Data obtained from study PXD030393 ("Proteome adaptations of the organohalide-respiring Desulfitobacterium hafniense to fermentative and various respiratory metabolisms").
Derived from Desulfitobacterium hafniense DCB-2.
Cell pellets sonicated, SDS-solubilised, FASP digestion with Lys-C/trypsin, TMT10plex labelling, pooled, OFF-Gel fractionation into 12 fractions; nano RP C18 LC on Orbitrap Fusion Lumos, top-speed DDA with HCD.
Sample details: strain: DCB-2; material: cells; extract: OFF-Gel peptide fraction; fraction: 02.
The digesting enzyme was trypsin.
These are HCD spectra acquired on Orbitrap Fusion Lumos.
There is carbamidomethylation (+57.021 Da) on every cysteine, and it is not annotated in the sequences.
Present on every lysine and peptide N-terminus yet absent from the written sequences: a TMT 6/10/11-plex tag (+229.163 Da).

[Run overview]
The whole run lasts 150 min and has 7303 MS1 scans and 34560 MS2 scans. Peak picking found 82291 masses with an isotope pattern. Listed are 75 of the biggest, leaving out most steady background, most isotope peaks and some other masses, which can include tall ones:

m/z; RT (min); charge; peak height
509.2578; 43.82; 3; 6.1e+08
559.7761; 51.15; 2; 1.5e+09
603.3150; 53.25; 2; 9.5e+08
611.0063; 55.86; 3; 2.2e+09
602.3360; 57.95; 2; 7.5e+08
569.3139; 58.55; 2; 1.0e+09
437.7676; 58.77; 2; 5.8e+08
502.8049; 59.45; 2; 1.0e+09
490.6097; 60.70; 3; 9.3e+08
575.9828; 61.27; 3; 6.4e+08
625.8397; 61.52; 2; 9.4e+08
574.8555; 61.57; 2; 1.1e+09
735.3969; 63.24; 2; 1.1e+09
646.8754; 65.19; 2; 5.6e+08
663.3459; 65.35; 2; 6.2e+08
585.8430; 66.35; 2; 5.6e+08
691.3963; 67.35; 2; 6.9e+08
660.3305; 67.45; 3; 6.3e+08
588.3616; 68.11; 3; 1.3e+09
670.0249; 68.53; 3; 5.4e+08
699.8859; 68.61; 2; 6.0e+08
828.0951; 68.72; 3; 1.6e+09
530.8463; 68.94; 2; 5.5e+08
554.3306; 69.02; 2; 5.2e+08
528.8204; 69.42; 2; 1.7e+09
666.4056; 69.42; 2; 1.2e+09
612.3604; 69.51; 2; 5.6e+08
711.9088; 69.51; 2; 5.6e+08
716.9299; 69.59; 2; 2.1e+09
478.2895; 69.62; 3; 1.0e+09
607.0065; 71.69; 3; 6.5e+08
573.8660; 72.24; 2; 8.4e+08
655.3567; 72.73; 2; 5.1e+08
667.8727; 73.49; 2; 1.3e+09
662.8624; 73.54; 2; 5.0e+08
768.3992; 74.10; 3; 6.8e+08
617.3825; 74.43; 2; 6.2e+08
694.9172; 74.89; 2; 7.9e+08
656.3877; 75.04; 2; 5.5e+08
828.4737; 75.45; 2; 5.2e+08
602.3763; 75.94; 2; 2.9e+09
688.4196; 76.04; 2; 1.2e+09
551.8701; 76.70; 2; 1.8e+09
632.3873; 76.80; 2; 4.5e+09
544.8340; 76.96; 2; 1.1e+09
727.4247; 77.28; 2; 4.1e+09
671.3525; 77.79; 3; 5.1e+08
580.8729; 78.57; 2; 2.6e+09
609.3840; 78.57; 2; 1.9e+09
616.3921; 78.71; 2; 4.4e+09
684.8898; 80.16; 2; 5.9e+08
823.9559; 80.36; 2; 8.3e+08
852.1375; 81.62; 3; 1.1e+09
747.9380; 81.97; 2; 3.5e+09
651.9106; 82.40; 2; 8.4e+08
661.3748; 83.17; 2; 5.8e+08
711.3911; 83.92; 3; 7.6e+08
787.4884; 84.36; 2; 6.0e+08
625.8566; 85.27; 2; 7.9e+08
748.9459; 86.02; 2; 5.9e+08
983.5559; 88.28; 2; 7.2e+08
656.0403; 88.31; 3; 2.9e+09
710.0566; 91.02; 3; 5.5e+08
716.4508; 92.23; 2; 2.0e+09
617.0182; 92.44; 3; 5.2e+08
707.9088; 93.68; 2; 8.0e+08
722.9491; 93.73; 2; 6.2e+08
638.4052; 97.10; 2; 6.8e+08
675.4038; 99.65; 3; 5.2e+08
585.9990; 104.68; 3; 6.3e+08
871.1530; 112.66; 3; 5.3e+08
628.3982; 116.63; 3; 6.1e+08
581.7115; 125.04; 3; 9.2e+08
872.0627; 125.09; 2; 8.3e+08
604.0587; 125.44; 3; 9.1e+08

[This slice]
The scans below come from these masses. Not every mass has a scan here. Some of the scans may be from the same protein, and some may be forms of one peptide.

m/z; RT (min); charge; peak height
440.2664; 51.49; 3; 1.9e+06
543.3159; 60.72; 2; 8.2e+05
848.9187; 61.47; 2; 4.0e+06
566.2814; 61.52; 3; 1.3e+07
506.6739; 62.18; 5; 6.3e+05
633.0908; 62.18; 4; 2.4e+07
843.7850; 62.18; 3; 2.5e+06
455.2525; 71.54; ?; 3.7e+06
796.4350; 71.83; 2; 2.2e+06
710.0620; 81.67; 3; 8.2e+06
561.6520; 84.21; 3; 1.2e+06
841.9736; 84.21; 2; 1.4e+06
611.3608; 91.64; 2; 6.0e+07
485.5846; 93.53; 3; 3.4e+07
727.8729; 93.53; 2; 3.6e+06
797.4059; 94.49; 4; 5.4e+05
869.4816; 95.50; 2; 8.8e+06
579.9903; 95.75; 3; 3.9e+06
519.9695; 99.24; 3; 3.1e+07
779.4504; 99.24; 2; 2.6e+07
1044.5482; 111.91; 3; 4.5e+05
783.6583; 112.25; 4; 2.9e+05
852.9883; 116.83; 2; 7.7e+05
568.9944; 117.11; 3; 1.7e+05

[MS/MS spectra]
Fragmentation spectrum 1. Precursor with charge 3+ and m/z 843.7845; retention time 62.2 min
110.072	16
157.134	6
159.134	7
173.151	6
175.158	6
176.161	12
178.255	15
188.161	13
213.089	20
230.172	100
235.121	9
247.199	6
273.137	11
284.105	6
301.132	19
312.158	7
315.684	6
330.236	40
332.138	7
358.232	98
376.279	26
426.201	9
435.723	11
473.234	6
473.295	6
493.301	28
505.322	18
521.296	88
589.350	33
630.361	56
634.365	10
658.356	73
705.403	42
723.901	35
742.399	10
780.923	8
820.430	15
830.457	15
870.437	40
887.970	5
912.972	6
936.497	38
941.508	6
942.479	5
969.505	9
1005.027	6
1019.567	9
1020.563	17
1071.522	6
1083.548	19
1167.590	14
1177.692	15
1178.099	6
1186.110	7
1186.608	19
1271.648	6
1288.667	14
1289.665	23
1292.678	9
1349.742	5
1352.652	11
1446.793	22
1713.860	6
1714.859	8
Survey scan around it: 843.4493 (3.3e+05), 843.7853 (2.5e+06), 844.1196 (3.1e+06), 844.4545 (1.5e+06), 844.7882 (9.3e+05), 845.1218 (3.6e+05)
Proposed sequence: QYHPDVNPGDKDAEEK - 0.99
Fragment matches: y1 (376.279); y2 (505.322); y3 (634.365); y4 (705.403); y5 (820.430); y6 (1177.692); y6(2+) (589.350); y8 (1349.742); y9 (1446.793); y9(2+) (723.901); y10(2+) (780.923); y11(2+) (830.457); y12(2+) (887.970); y13(2+) (936.497); y14(2+) (1005.027); b1 (358.232); b2 (521.296); b3 (658.356); b5 (870.437); b5(2+) (435.723); b6 (969.505); b7 (1083.548); b10 (1352.652); b12(2+) (912.972); a1 (330.236); a2 (493.301); a3 (630.361); a6 (941.508); int(PD) (213.089); int(HP) (235.121); int(YH-CO) (273.137); int(YH) (301.132); int(PDV) (312.158); int(PDVN) (426.201); int(DK) (473.295); int(PGDKD) (742.399); immonium H (110.072); whole tag (230.172)

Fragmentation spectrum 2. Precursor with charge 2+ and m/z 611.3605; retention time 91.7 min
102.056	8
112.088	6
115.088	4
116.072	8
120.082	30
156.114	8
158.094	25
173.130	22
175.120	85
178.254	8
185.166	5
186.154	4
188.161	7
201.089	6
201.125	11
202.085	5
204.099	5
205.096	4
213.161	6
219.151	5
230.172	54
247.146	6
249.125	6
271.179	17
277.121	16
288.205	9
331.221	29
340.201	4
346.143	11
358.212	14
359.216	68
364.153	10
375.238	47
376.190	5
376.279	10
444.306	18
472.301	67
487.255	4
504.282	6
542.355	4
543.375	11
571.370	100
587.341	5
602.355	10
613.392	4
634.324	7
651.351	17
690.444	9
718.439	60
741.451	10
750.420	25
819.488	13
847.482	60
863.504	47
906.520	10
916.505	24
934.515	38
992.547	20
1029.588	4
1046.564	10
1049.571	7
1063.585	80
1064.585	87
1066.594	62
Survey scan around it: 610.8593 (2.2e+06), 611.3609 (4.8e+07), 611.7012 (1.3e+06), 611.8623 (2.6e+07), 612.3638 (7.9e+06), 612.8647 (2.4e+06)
Proposed sequence: EIVFESLR - 0.99
Fragment matches: y1 (175.120); y2 (288.205); y3 (375.238); y4 (504.282); y5 (651.351); y6 (750.420); y7 (863.504); b1 (359.216); b2 (472.301); b3 (571.370); b4 (718.439); b5 (847.482); b6 (934.515); y1-NH3 (158.094); y2-NH3 (271.179); y3-NH3 (358.212); y4-NH3 (487.255); y5-NH3 (634.324); b6-H2O (916.505); b7-H2O (1029.588); a1 (331.221); a2 (444.306); a3 (543.375); a4 (690.444); a5 (819.488); a6 (906.520); parent-H2O(2+) (602.355); int(SL-CO) (173.130); int(IV-CO) (185.166); int(SL) (201.125); int(IV) (213.161); int(VF-CO) (219.151); int(VF) (247.146); int(FE-CO) (249.125); int(FE) (277.121); int(FES-H2O) (346.143); int(FES) (364.153); int(VFE) (376.190); immonium E (102.056); immonium R-NH3 (112.088); immonium F (120.082); whole tag (230.172)

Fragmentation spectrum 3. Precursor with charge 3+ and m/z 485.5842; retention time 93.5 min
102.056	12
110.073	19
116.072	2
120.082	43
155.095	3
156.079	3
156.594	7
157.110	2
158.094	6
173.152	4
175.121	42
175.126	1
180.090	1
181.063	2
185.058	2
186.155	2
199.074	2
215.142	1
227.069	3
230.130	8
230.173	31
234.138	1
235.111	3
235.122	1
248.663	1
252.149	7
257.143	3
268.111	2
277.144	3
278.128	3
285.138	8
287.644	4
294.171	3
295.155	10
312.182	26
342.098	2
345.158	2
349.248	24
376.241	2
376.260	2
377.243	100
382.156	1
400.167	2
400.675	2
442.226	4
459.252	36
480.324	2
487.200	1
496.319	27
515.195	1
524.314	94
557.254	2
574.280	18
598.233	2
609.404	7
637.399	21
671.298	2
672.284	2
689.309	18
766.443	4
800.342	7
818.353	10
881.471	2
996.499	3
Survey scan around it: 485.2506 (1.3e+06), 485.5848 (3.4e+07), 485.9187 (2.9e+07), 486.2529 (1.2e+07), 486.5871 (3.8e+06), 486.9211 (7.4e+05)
Proposed sequence: FFLEDDFHR - 0.99
Fragment matches: y1 (175.121); y2 (312.182); y2(2+) (156.594); y3 (459.252); y3(2+) (230.130); y4 (574.280); y4(2+) (287.644); y5 (689.309); y5(2+) (345.158); y6 (818.353); b1 (377.243); b2 (524.314); b3 (637.399); b4 (766.443); b5 (881.471); b6 (996.499); y1-H2O (157.110); y1-NH3 (158.094); y2-H2O (294.171); y2-NH3 (295.155); y3-NH3 (442.226); y4-NH3 (557.254); y5-H2O (671.298); y5-NH3 (672.284); y6-H2O (800.342); y6-H2O(2+) (400.675); a1 (349.248); a2 (496.319); a3 (609.404); int(FH-CO) (257.143); int(FH) (285.138); int(DFH) (400.167); int(DDFH) (515.195); immonium E (102.056); immonium H (110.073); immonium F (120.082); whole tag (230.173)

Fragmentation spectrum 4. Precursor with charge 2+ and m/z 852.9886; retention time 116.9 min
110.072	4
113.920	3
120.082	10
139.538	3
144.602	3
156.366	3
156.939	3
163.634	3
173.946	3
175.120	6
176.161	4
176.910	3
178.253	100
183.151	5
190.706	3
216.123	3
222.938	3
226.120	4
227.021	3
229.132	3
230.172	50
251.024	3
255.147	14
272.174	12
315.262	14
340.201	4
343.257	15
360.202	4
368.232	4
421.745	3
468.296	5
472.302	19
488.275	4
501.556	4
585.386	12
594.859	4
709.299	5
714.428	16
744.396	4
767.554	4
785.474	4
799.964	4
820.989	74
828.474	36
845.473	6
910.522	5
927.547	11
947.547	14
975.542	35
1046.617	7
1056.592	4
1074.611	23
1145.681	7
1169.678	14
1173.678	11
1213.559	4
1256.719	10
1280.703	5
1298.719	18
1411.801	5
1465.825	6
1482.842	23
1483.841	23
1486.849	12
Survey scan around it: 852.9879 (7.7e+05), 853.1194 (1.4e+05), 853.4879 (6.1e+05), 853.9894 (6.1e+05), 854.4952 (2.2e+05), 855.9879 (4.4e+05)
Proposed sequence: LELENFVVM[Oxidation]IPR - 0.99
Fragment matches: y1 (175.120); y2 (272.174); b1 (343.257); b2 (472.302); b3 (585.386); b4 (714.428); b5 (828.474); b6 (975.542); b7 (1074.611); b8 (1173.678); y2-NH3 (255.147); y3-NH3 (368.232); y4-CH4SO (468.296); y8-CH4SO (927.547); y10-CH4SO (1169.678); y11-CH4SO (1298.719); b7-H2O (1056.592); b9-CH4SO (1256.719); a1 (315.262); a6 (947.547); a7 (1046.617); a8 (1145.681); parent-CH4SO(2+) (820.989); immonium F (120.082); whole tag (230.172)

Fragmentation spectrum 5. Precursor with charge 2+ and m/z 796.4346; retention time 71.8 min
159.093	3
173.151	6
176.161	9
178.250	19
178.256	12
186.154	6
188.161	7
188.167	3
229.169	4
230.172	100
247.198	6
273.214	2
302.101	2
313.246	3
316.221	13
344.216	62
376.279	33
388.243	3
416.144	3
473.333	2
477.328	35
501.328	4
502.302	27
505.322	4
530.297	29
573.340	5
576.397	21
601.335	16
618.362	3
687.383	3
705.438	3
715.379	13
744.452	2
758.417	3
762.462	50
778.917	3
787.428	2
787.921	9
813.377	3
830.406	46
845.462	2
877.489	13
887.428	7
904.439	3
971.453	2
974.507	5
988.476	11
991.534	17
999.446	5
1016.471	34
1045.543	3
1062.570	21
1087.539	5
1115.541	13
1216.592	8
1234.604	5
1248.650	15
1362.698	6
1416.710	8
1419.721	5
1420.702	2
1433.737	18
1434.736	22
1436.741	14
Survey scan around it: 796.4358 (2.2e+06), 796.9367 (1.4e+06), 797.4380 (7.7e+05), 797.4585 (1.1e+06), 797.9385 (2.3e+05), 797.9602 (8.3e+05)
Proposed sequence: NWANDGEVTK - 0.99
Fragment matches: y1 (376.279); y2 (477.328); y3 (576.397); y4 (705.438); y5 (762.462); y6 (877.489); y7 (991.534); y8 (1062.570); y9 (1248.650); b1 (344.216); b2 (530.297); b3 (601.335); b4 (715.379); b5 (830.406); b6 (887.428); b7 (1016.471); b8 (1115.541); b9 (1216.592); y5-H2O (744.452); y7-NH3 (974.507); y8-NH3 (1045.543); b5-NH3 (813.377); b7-NH3 (999.446); a1 (316.221); a2 (502.302); a3 (573.340); a4 (687.383); a7 (988.476); a8 (1087.539); parent-H2O(2+) (787.428); parent-NH3(2+) (787.921); int(DGE) (302.101); int(NDGE) (416.144); immonium W (159.093); whole tag (230.172)

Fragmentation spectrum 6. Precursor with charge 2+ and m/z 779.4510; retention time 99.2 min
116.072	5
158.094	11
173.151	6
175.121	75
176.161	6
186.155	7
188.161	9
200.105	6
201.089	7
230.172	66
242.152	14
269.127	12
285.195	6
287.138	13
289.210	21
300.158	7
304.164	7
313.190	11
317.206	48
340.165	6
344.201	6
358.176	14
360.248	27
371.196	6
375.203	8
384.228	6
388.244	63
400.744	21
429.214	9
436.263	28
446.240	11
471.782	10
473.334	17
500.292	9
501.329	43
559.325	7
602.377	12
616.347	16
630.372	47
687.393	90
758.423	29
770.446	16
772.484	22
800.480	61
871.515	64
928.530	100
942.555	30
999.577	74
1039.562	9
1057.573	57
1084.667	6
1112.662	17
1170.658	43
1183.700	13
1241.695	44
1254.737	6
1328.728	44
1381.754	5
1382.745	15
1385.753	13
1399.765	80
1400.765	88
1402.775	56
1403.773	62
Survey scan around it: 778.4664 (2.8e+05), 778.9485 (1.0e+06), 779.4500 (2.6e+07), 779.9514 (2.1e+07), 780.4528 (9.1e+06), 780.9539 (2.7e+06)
Proposed sequence: SALEGLAAGLAAER - 0.99
Fragment matches: y1 (175.121); y2 (304.164); y3 (375.203); y4 (446.240); y5 (559.325); y6 (616.347); y8 (758.423); y10 (928.530); y11 (1057.573); y12 (1170.658); y13 (1241.695); b1 (317.206); b2 (388.244); b3 (501.329); b4 (630.372); b5 (687.393); b6 (800.480); b7 (871.515); b8 (942.555); b9 (999.577); b10 (1112.662); b11 (1183.700); b12 (1254.737); y1-NH3 (158.094); y2-NH3 (287.138); y3-NH3 (358.176); y4-NH3 (429.214); y11-H2O (1039.562); a1 (289.210); a2 (360.248); a3 (473.334); a4 (602.377); a6 (772.484); a10 (1084.667); parent-H2O(2+) (770.446); int(AAG) (200.105); int(AE) (201.089); int(GLA) (242.152); int(LEG) (300.158); int(GLAA) (313.190); int(ALEG) (371.196); whole tag (230.172)

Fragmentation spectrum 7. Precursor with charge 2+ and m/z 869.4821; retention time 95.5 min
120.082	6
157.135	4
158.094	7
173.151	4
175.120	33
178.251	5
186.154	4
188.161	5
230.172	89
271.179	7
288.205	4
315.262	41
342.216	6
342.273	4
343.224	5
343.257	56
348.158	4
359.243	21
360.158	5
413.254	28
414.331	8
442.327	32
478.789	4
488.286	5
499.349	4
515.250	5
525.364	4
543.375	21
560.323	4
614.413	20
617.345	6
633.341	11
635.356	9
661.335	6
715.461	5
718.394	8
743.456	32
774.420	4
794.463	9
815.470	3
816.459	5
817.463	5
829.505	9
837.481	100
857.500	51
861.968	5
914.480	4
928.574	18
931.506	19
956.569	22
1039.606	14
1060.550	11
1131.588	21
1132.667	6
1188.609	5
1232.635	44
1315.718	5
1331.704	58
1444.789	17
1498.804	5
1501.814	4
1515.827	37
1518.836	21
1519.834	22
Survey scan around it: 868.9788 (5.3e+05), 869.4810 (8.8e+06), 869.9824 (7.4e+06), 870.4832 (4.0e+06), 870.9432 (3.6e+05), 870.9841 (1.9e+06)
Proposed sequence: IVTAENVM[Oxidation]FEALR - 0.99
Fragment matches: y1 (175.120); y2 (288.205); y3 (359.243); y4 (488.286); y5 (635.356); b1 (343.257); b2 (442.327); b3 (543.375); b4 (614.413); b5 (743.456); b6 (857.500); b7 (956.569); y1-NH3 (158.094); y2-NH3 (271.179); y3-NH3 (342.216); y5-H2O (617.345); y6-CH4SO (718.394); y7-CH4SO (817.463); y8-CH4SO (931.506); y9-CH4SO (1060.550); y10-CH4SO (1131.588); y11-CH4SO (1232.635); y12-CH4SO (1331.704); b3-H2O (525.364); b8-CH4SO (1039.606); b10-CH4SO (1315.718); a1 (315.262); a2 (414.331); a5 (715.461); a6 (829.505); a7 (928.574); parent-CH4SO(2+) (837.481); int(FEA) (348.158); immonium F (120.082); whole tag (230.172)

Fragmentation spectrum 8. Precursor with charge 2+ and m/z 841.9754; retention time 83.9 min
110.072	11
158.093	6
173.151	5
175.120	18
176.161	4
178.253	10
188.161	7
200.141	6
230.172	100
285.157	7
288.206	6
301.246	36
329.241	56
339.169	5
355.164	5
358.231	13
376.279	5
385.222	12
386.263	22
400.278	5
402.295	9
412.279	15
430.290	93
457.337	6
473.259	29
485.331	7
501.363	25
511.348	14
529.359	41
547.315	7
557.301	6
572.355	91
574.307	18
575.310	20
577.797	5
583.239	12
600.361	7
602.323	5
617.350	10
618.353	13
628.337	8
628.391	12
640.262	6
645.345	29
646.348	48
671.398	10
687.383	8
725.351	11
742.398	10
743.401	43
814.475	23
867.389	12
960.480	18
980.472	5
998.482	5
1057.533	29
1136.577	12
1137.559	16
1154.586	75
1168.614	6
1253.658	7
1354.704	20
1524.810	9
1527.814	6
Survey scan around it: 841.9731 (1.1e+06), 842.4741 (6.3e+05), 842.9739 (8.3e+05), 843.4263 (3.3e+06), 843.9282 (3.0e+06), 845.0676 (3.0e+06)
Proposed sequence: VTVPPGSEDGLNLR - 0.99
Fragment matches: y1 (175.120); y2 (288.206); y5 (572.355); y6 (687.383); y9 (960.480); y10 (1057.533); y11 (1154.586); y11(2+) (577.797); y12 (1253.658); y13 (1354.704); b1 (329.241); b2 (430.290); b3 (529.359); b10 (1168.614); y1-NH3 (158.093); y3-NH3 (385.222); y11-H2O (1136.577); y11-NH3 (1137.559); b2-H2O (412.279); b3-H2O (511.348); a1 (301.246); a2 (402.295); a3 (501.363); int(GLN) (285.157); int(PPGS) (339.169); int(PPGSED) (583.239); whole tag (230.172)

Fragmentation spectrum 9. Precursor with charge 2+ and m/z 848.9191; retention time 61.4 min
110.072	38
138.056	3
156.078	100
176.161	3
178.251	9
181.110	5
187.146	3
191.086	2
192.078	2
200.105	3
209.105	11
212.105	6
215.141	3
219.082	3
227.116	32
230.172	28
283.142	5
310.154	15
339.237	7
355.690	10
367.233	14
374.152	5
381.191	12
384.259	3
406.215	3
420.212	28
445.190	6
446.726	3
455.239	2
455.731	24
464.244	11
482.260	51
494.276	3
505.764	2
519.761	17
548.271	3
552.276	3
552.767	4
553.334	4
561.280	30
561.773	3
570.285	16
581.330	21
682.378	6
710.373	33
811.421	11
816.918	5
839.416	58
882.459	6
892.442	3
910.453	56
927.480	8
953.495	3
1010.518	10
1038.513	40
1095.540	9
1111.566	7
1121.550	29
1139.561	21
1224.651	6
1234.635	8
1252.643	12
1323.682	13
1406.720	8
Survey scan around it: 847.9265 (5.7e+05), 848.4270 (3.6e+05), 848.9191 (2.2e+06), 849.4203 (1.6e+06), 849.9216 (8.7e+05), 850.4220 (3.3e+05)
Proposed sequence: HDVEEAQTLAM[Oxidation]AH - 0.99
Fragment matches: y1 (156.078); y2 (227.116); y3 (374.152); y4 (445.190); b1 (367.233); b2 (482.260); b3 (581.330); b4 (710.373); b5 (839.416); b6 (910.453); b6(2+) (455.731); b7 (1038.513); b7(2+) (519.761); b8 (1139.561); b8(2+) (570.285); b9 (1252.643); b10 (1323.682); y2-H2O (209.105); y3-CH4SO (310.154); y4-CH4SO (381.191); y5-CH4SO (494.276); b2-H2O (464.244); b6-H2O (892.442); b6-H2O(2+) (446.726); b8-H2O (1121.550); b8-H2O(2+) (561.280); b8-NH3(2+) (561.773); b9-H2O (1234.635); b11-CH4SO (1406.720); a1 (339.237); a3 (553.334); a4 (682.378); a5 (811.421); a6 (882.459); a7 (1010.518); a8 (1111.566); a9 (1224.651); parent-CH4SO(2+) (816.918); int(TL-CO) (187.146); int(AM[Oxidation]-CO) (191.086); int(AQ) (200.105); int(TL) (215.141); int(AM[Oxidation]) (219.082); immonium H (110.072); whole tag (230.172)

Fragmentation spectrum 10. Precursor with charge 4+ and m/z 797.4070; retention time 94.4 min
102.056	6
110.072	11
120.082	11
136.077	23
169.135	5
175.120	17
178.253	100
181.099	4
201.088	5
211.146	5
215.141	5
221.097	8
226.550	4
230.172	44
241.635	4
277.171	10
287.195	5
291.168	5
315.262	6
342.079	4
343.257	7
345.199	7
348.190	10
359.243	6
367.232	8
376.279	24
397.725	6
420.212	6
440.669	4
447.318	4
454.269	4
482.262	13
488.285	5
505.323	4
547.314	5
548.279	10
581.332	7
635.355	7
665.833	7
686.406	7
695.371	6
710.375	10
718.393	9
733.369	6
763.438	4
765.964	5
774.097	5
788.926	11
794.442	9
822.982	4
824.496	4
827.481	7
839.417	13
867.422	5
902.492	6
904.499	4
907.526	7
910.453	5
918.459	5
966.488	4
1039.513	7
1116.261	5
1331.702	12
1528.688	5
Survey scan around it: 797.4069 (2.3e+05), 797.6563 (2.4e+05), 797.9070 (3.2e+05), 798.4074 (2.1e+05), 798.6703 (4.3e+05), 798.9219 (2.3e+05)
Against scan 7, the neutral mass is about 1448.65 Da heavier. Recurring here: scan 7's y1, y3, y4 and y5.
Proposed sequence: HDVEEAQTLAM[Oxidation]AHIVTAENVM[Oxidation]FEALR - 0.90
Fragment matches: y1 (175.120); y3 (359.243); y4 (488.285); y5 (635.355); b1 (367.232); b2 (482.262); b2(2+) (241.635); b3 (581.332); b3(2+) (291.168); b4 (710.375); b5 (839.417); b5(2+) (420.212); b6 (910.453); y6-CH4SO (718.393); y12-CH4SO (1331.702); a2 (454.269); immonium E (102.056); immonium H (110.072); immonium F (120.082); whole tag (230.172)

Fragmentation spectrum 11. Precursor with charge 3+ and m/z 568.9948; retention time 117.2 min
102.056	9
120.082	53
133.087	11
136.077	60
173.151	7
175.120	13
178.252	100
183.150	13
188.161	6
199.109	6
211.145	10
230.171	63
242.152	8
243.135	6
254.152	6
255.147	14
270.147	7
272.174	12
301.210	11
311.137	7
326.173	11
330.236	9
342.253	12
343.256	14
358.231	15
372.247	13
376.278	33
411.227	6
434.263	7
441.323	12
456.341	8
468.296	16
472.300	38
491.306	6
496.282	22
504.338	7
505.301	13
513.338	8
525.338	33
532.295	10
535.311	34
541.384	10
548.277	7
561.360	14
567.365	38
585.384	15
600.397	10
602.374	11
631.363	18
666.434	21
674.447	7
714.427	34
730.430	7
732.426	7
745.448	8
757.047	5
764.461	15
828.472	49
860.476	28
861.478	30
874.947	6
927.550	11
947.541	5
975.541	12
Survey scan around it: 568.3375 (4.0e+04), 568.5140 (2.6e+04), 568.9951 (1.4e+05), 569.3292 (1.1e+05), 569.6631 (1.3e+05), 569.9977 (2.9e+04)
Same neutral mass as scan 4, in a different charge state and at about the same time. Recurring here: that scan's b1, b2, b3, b4, b5, b6, y1 and y2.
Proposed sequence: LELENFVVM[Oxidation]IPR - 0.99
Fragment matches: y1 (175.120); y2 (272.174); y4 (532.295); y5 (631.363); y6 (730.430); b1 (343.256); b2 (472.300); b3 (585.384); b4 (714.427); b5 (828.472); b6 (975.541); y2-NH3 (255.147); y4-CH4SO (468.296); y5-CH4SO (567.365); y6-CH4SO (666.434); y7-NH3 (860.476); y8-CH4SO (927.550); a6 (947.541); immonium E (102.056); immonium F (120.082); whole tag (230.171); y7-NH3 isotope (861.478)

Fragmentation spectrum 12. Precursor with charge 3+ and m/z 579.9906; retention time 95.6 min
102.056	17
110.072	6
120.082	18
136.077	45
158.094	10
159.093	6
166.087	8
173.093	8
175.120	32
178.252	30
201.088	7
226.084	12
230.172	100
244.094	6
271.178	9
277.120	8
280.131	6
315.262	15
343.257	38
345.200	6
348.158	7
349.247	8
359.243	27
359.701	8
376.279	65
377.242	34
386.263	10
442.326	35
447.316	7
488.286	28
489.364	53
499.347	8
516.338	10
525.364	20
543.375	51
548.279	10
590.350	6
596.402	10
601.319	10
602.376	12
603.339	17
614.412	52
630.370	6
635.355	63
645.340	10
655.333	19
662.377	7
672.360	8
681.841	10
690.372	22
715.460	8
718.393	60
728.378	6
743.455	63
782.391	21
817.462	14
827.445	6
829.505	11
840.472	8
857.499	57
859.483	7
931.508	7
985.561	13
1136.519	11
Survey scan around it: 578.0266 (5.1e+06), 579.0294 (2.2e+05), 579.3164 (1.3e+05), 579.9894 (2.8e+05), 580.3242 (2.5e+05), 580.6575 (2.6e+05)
The same neutral mass as scan 7, at another charge and at about the same time. The peaks in common include scan 7's b3, b4, b5, b6, y1, y3, y4 and y5.
Proposed sequence: IVTAENVM[Oxidation]FEALR - 0.99
Fragment matches: y1 (175.120); y3 (359.243); y4 (488.286); y5 (635.355); y6 (782.391); b1 (343.257); b2 (442.326); b3 (543.375); b4 (614.412); b5 (743.455); b6 (857.499); y1-NH3 (158.094); y2-NH3 (271.178); y6-CH4SO (718.393); y7-CH4SO (817.462); y8-CH4SO (931.508); b3-H2O (525.364); b4-H2O (596.402); b6-NH3 (840.472); a1 (315.262); a5 (715.460); a6 (829.505); int(TA) (173.093); int(AE) (201.088); int(EN-H2O) (226.084); int(EN) (244.094); int(FE) (277.120); int(FEA) (348.158); immonium E (102.056); immonium F (120.082); whole tag (230.172)

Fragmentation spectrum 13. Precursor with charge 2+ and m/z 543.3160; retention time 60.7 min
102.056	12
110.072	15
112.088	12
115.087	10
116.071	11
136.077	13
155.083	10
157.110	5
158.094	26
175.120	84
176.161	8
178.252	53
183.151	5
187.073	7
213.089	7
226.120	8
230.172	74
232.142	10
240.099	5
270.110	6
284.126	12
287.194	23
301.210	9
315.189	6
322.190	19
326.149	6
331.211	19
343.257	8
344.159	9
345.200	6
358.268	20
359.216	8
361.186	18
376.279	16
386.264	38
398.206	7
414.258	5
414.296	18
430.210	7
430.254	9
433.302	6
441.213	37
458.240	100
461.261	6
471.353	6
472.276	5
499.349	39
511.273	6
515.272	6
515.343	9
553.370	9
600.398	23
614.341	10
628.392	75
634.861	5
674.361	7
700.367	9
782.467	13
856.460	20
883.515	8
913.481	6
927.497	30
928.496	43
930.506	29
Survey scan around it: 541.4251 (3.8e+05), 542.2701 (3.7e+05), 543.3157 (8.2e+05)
Proposed sequence: GVLEPGER - 0.99
Fragment matches: y1 (175.120); y3 (361.186); y4 (458.240); y6 (700.367); b1 (287.194); b2 (386.264); b3 (499.349); b4 (628.392); b6 (782.467); y1-H2O (157.110); y1-NH3 (158.094); y3-NH3 (344.159); y4-NH3 (441.213); a2 (358.268); a3 (471.353); a4 (600.398); int(PG) (155.083); int(GE) (187.073); int(EPG) (284.126); immonium E (102.056); immonium R-NH3 (112.088); whole tag (230.172)

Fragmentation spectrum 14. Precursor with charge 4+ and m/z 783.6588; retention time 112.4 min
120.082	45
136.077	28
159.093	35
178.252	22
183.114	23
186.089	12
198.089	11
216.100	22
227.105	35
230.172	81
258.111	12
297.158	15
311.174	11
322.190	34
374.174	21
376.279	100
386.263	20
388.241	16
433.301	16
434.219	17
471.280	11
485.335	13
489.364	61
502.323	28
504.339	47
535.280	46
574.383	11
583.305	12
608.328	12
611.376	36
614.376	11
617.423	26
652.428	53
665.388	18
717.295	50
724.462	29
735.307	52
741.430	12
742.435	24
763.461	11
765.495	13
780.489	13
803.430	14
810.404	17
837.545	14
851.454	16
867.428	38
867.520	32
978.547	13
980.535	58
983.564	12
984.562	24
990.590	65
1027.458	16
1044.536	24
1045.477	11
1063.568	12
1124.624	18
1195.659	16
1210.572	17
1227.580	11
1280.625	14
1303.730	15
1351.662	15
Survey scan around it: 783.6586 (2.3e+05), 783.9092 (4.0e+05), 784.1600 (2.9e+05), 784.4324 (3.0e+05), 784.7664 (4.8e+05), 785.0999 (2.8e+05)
Proposed sequence: SAM[Oxidation]FQGLNADAWNTALAEQSQYLK - 0.99
Fragment matches: y1 (376.279); y2 (489.364); y3 (652.428); y4 (780.489); y5 (867.520); y7 (1124.624); y8 (1195.659); b2 (388.241); b3 (535.280); b5 (810.404); b6 (867.428); b10 (1280.625); b11 (1351.662); y4-NH3 (763.461); y6-NH3 (978.547); b3-CH4SO (471.280); b6-CH4SO (803.430); parent(3+) (1044.536); int(ADA) (258.111); immonium F (120.082); immonium Y (136.077); immonium W (159.093); whole tag (230.172)

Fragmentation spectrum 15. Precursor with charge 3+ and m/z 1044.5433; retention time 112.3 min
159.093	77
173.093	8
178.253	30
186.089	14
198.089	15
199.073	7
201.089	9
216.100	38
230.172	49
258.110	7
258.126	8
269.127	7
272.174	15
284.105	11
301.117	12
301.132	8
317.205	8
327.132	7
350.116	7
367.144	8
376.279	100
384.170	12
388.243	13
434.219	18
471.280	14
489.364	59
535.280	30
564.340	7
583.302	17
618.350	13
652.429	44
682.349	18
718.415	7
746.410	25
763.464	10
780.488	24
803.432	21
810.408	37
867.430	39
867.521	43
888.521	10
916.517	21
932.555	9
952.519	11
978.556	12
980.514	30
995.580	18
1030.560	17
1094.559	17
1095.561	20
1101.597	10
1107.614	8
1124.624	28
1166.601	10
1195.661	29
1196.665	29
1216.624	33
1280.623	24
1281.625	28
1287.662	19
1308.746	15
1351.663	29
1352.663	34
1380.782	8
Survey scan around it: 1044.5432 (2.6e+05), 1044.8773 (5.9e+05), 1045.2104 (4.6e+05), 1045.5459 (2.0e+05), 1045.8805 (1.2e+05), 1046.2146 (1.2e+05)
The same neutral mass as scan 14, at another charge and at about the same time. Shared peaks include scan 14's b11, y1, y2, y3, y4, y5, y7 and y8.
Proposed sequence: SAM[Oxidation]FQGLNADAWNTALAEQSQYLK - 0.99
Fragment matches: y1 (376.279); y2 (489.364); y3 (652.429); y4 (780.488); y5 (867.521); y6 (995.580); y7 (1124.624); y8 (1195.661); y9 (1308.746); b1 (317.205); b2 (388.243); b3 (535.280); b4 (682.349); b5 (810.408); b6 (867.430); b7 (980.514); b8 (1094.559); b10 (1280.623); b11 (1351.663); y4-NH3 (763.464); y6-NH3 (978.556); y20-H2O(2+) (1216.624); b3-CH4SO (471.280); b4-CH4SO (618.350); b5-CH4SO (746.410); b6-CH4SO (803.432); b7-CH4SO (916.517); b8-CH4SO (1030.560); b9-CH4SO (1101.597); b11-CH4SO (1287.662); a7 (952.519); int(TA) (173.093); int(QG) (186.089); int(NT-H2O) (198.089); int(AE) (201.089); int(NT) (216.100); int(EQ) (258.110); int(AW) (258.126); int(NAD) (301.117); int(WN) (301.132); immonium W (159.093); whole tag (230.172); b8 isotope (1095.561); y8 isotope (1196.665); b10 isotope (1281.625); b11 isotope (1352.663)

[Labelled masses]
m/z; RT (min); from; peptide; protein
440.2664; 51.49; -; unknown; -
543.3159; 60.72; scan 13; GVLEPGER; Transcriptional regulator, GntR family (B8FY52)
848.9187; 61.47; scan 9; HDVEEAQTLAM[Oxidation]AH; Transcriptional regulator, GntR family (B8FY52)
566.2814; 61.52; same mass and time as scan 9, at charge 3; HDVEEAQTLAM[Oxidation]AH; Transcriptional regulator, GntR family (B8FY52)
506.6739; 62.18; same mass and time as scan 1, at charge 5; QYHPDVNPGDKDAEEK; dnaJ
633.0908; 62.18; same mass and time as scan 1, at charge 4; QYHPDVNPGDKDAEEK; dnaJ
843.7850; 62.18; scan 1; QYHPDVNPGDKDAEEK; dnaJ
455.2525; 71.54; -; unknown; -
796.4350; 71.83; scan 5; NWANDGEVTK; GCN5-related N-acetyltransferase (B8G1A1)
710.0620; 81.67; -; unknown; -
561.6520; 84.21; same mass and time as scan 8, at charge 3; VTVPPGSEDGLNLR; dnaJ
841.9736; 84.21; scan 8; VTVPPGSEDGLNLR; dnaJ
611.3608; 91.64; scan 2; EIVFESLR; Transcriptional regulator, GntR family (B8FY52)
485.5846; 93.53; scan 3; FFLEDDFHR; Transcriptional regulator, MerR family (B8FR87)
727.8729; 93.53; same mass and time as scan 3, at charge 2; FFLEDDFHR; Transcriptional regulator, MerR family (B8FR87)
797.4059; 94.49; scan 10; HDVEEAQTLAM[Oxidation]AHIVTAENVM[Oxidation]FEALR; Transcriptional regulator, GntR family (B8FY52)
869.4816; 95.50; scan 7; IVTAENVM[Oxidation]FEALR; Transcriptional regulator, GntR family (B8FY52)
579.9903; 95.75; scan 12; IVTAENVM[Oxidation]FEALR; Transcriptional regulator, GntR family (B8FY52)
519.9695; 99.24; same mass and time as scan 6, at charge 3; SALEGLAAGLAAER; Transcriptional regulator, GntR family (B8FY52)
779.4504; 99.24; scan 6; SALEGLAAGLAAER; Transcriptional regulator, GntR family (B8FY52)
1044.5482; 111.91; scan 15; SAM[Oxidation]FQGLNADAWNTALAEQSQYLK; Transcriptional regulator, MerR family (B8FR87)
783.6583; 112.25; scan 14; SAM[Oxidation]FQGLNADAWNTALAEQSQYLK; Transcriptional regulator, MerR family (B8FR87)
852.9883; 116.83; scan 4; LELENFVVM[Oxidation]IPR; Transcriptional regulator, GntR family (B8FY52)
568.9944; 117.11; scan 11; LELENFVVM[Oxidation]IPR; Transcriptional regulator, GntR family (B8FY52)

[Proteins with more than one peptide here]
- Scans 1 and 8: 2 peptides of Chaperone protein DnaJ (dnaJ, B8FUN3). These scans cover residues 30-45 and 218-231 of its 377 residues.
- Scans 2, 4, 6, 7, 9, 10, 11, 12 and 13: 7 peptides of Transcriptional regulator, GntR family (Dhaf_0088, B8FY52). These scans cover residues 18-25, 31-38, 62-73, 94-107 and 195-220 of its 239 residues.
- Scans 3, 14 and 15: 2 peptides of Transcriptional regulator, MerR family (Dhaf_1962, B8FR87). These scans cover residues 117-140 and 216-224 of its 250 residues.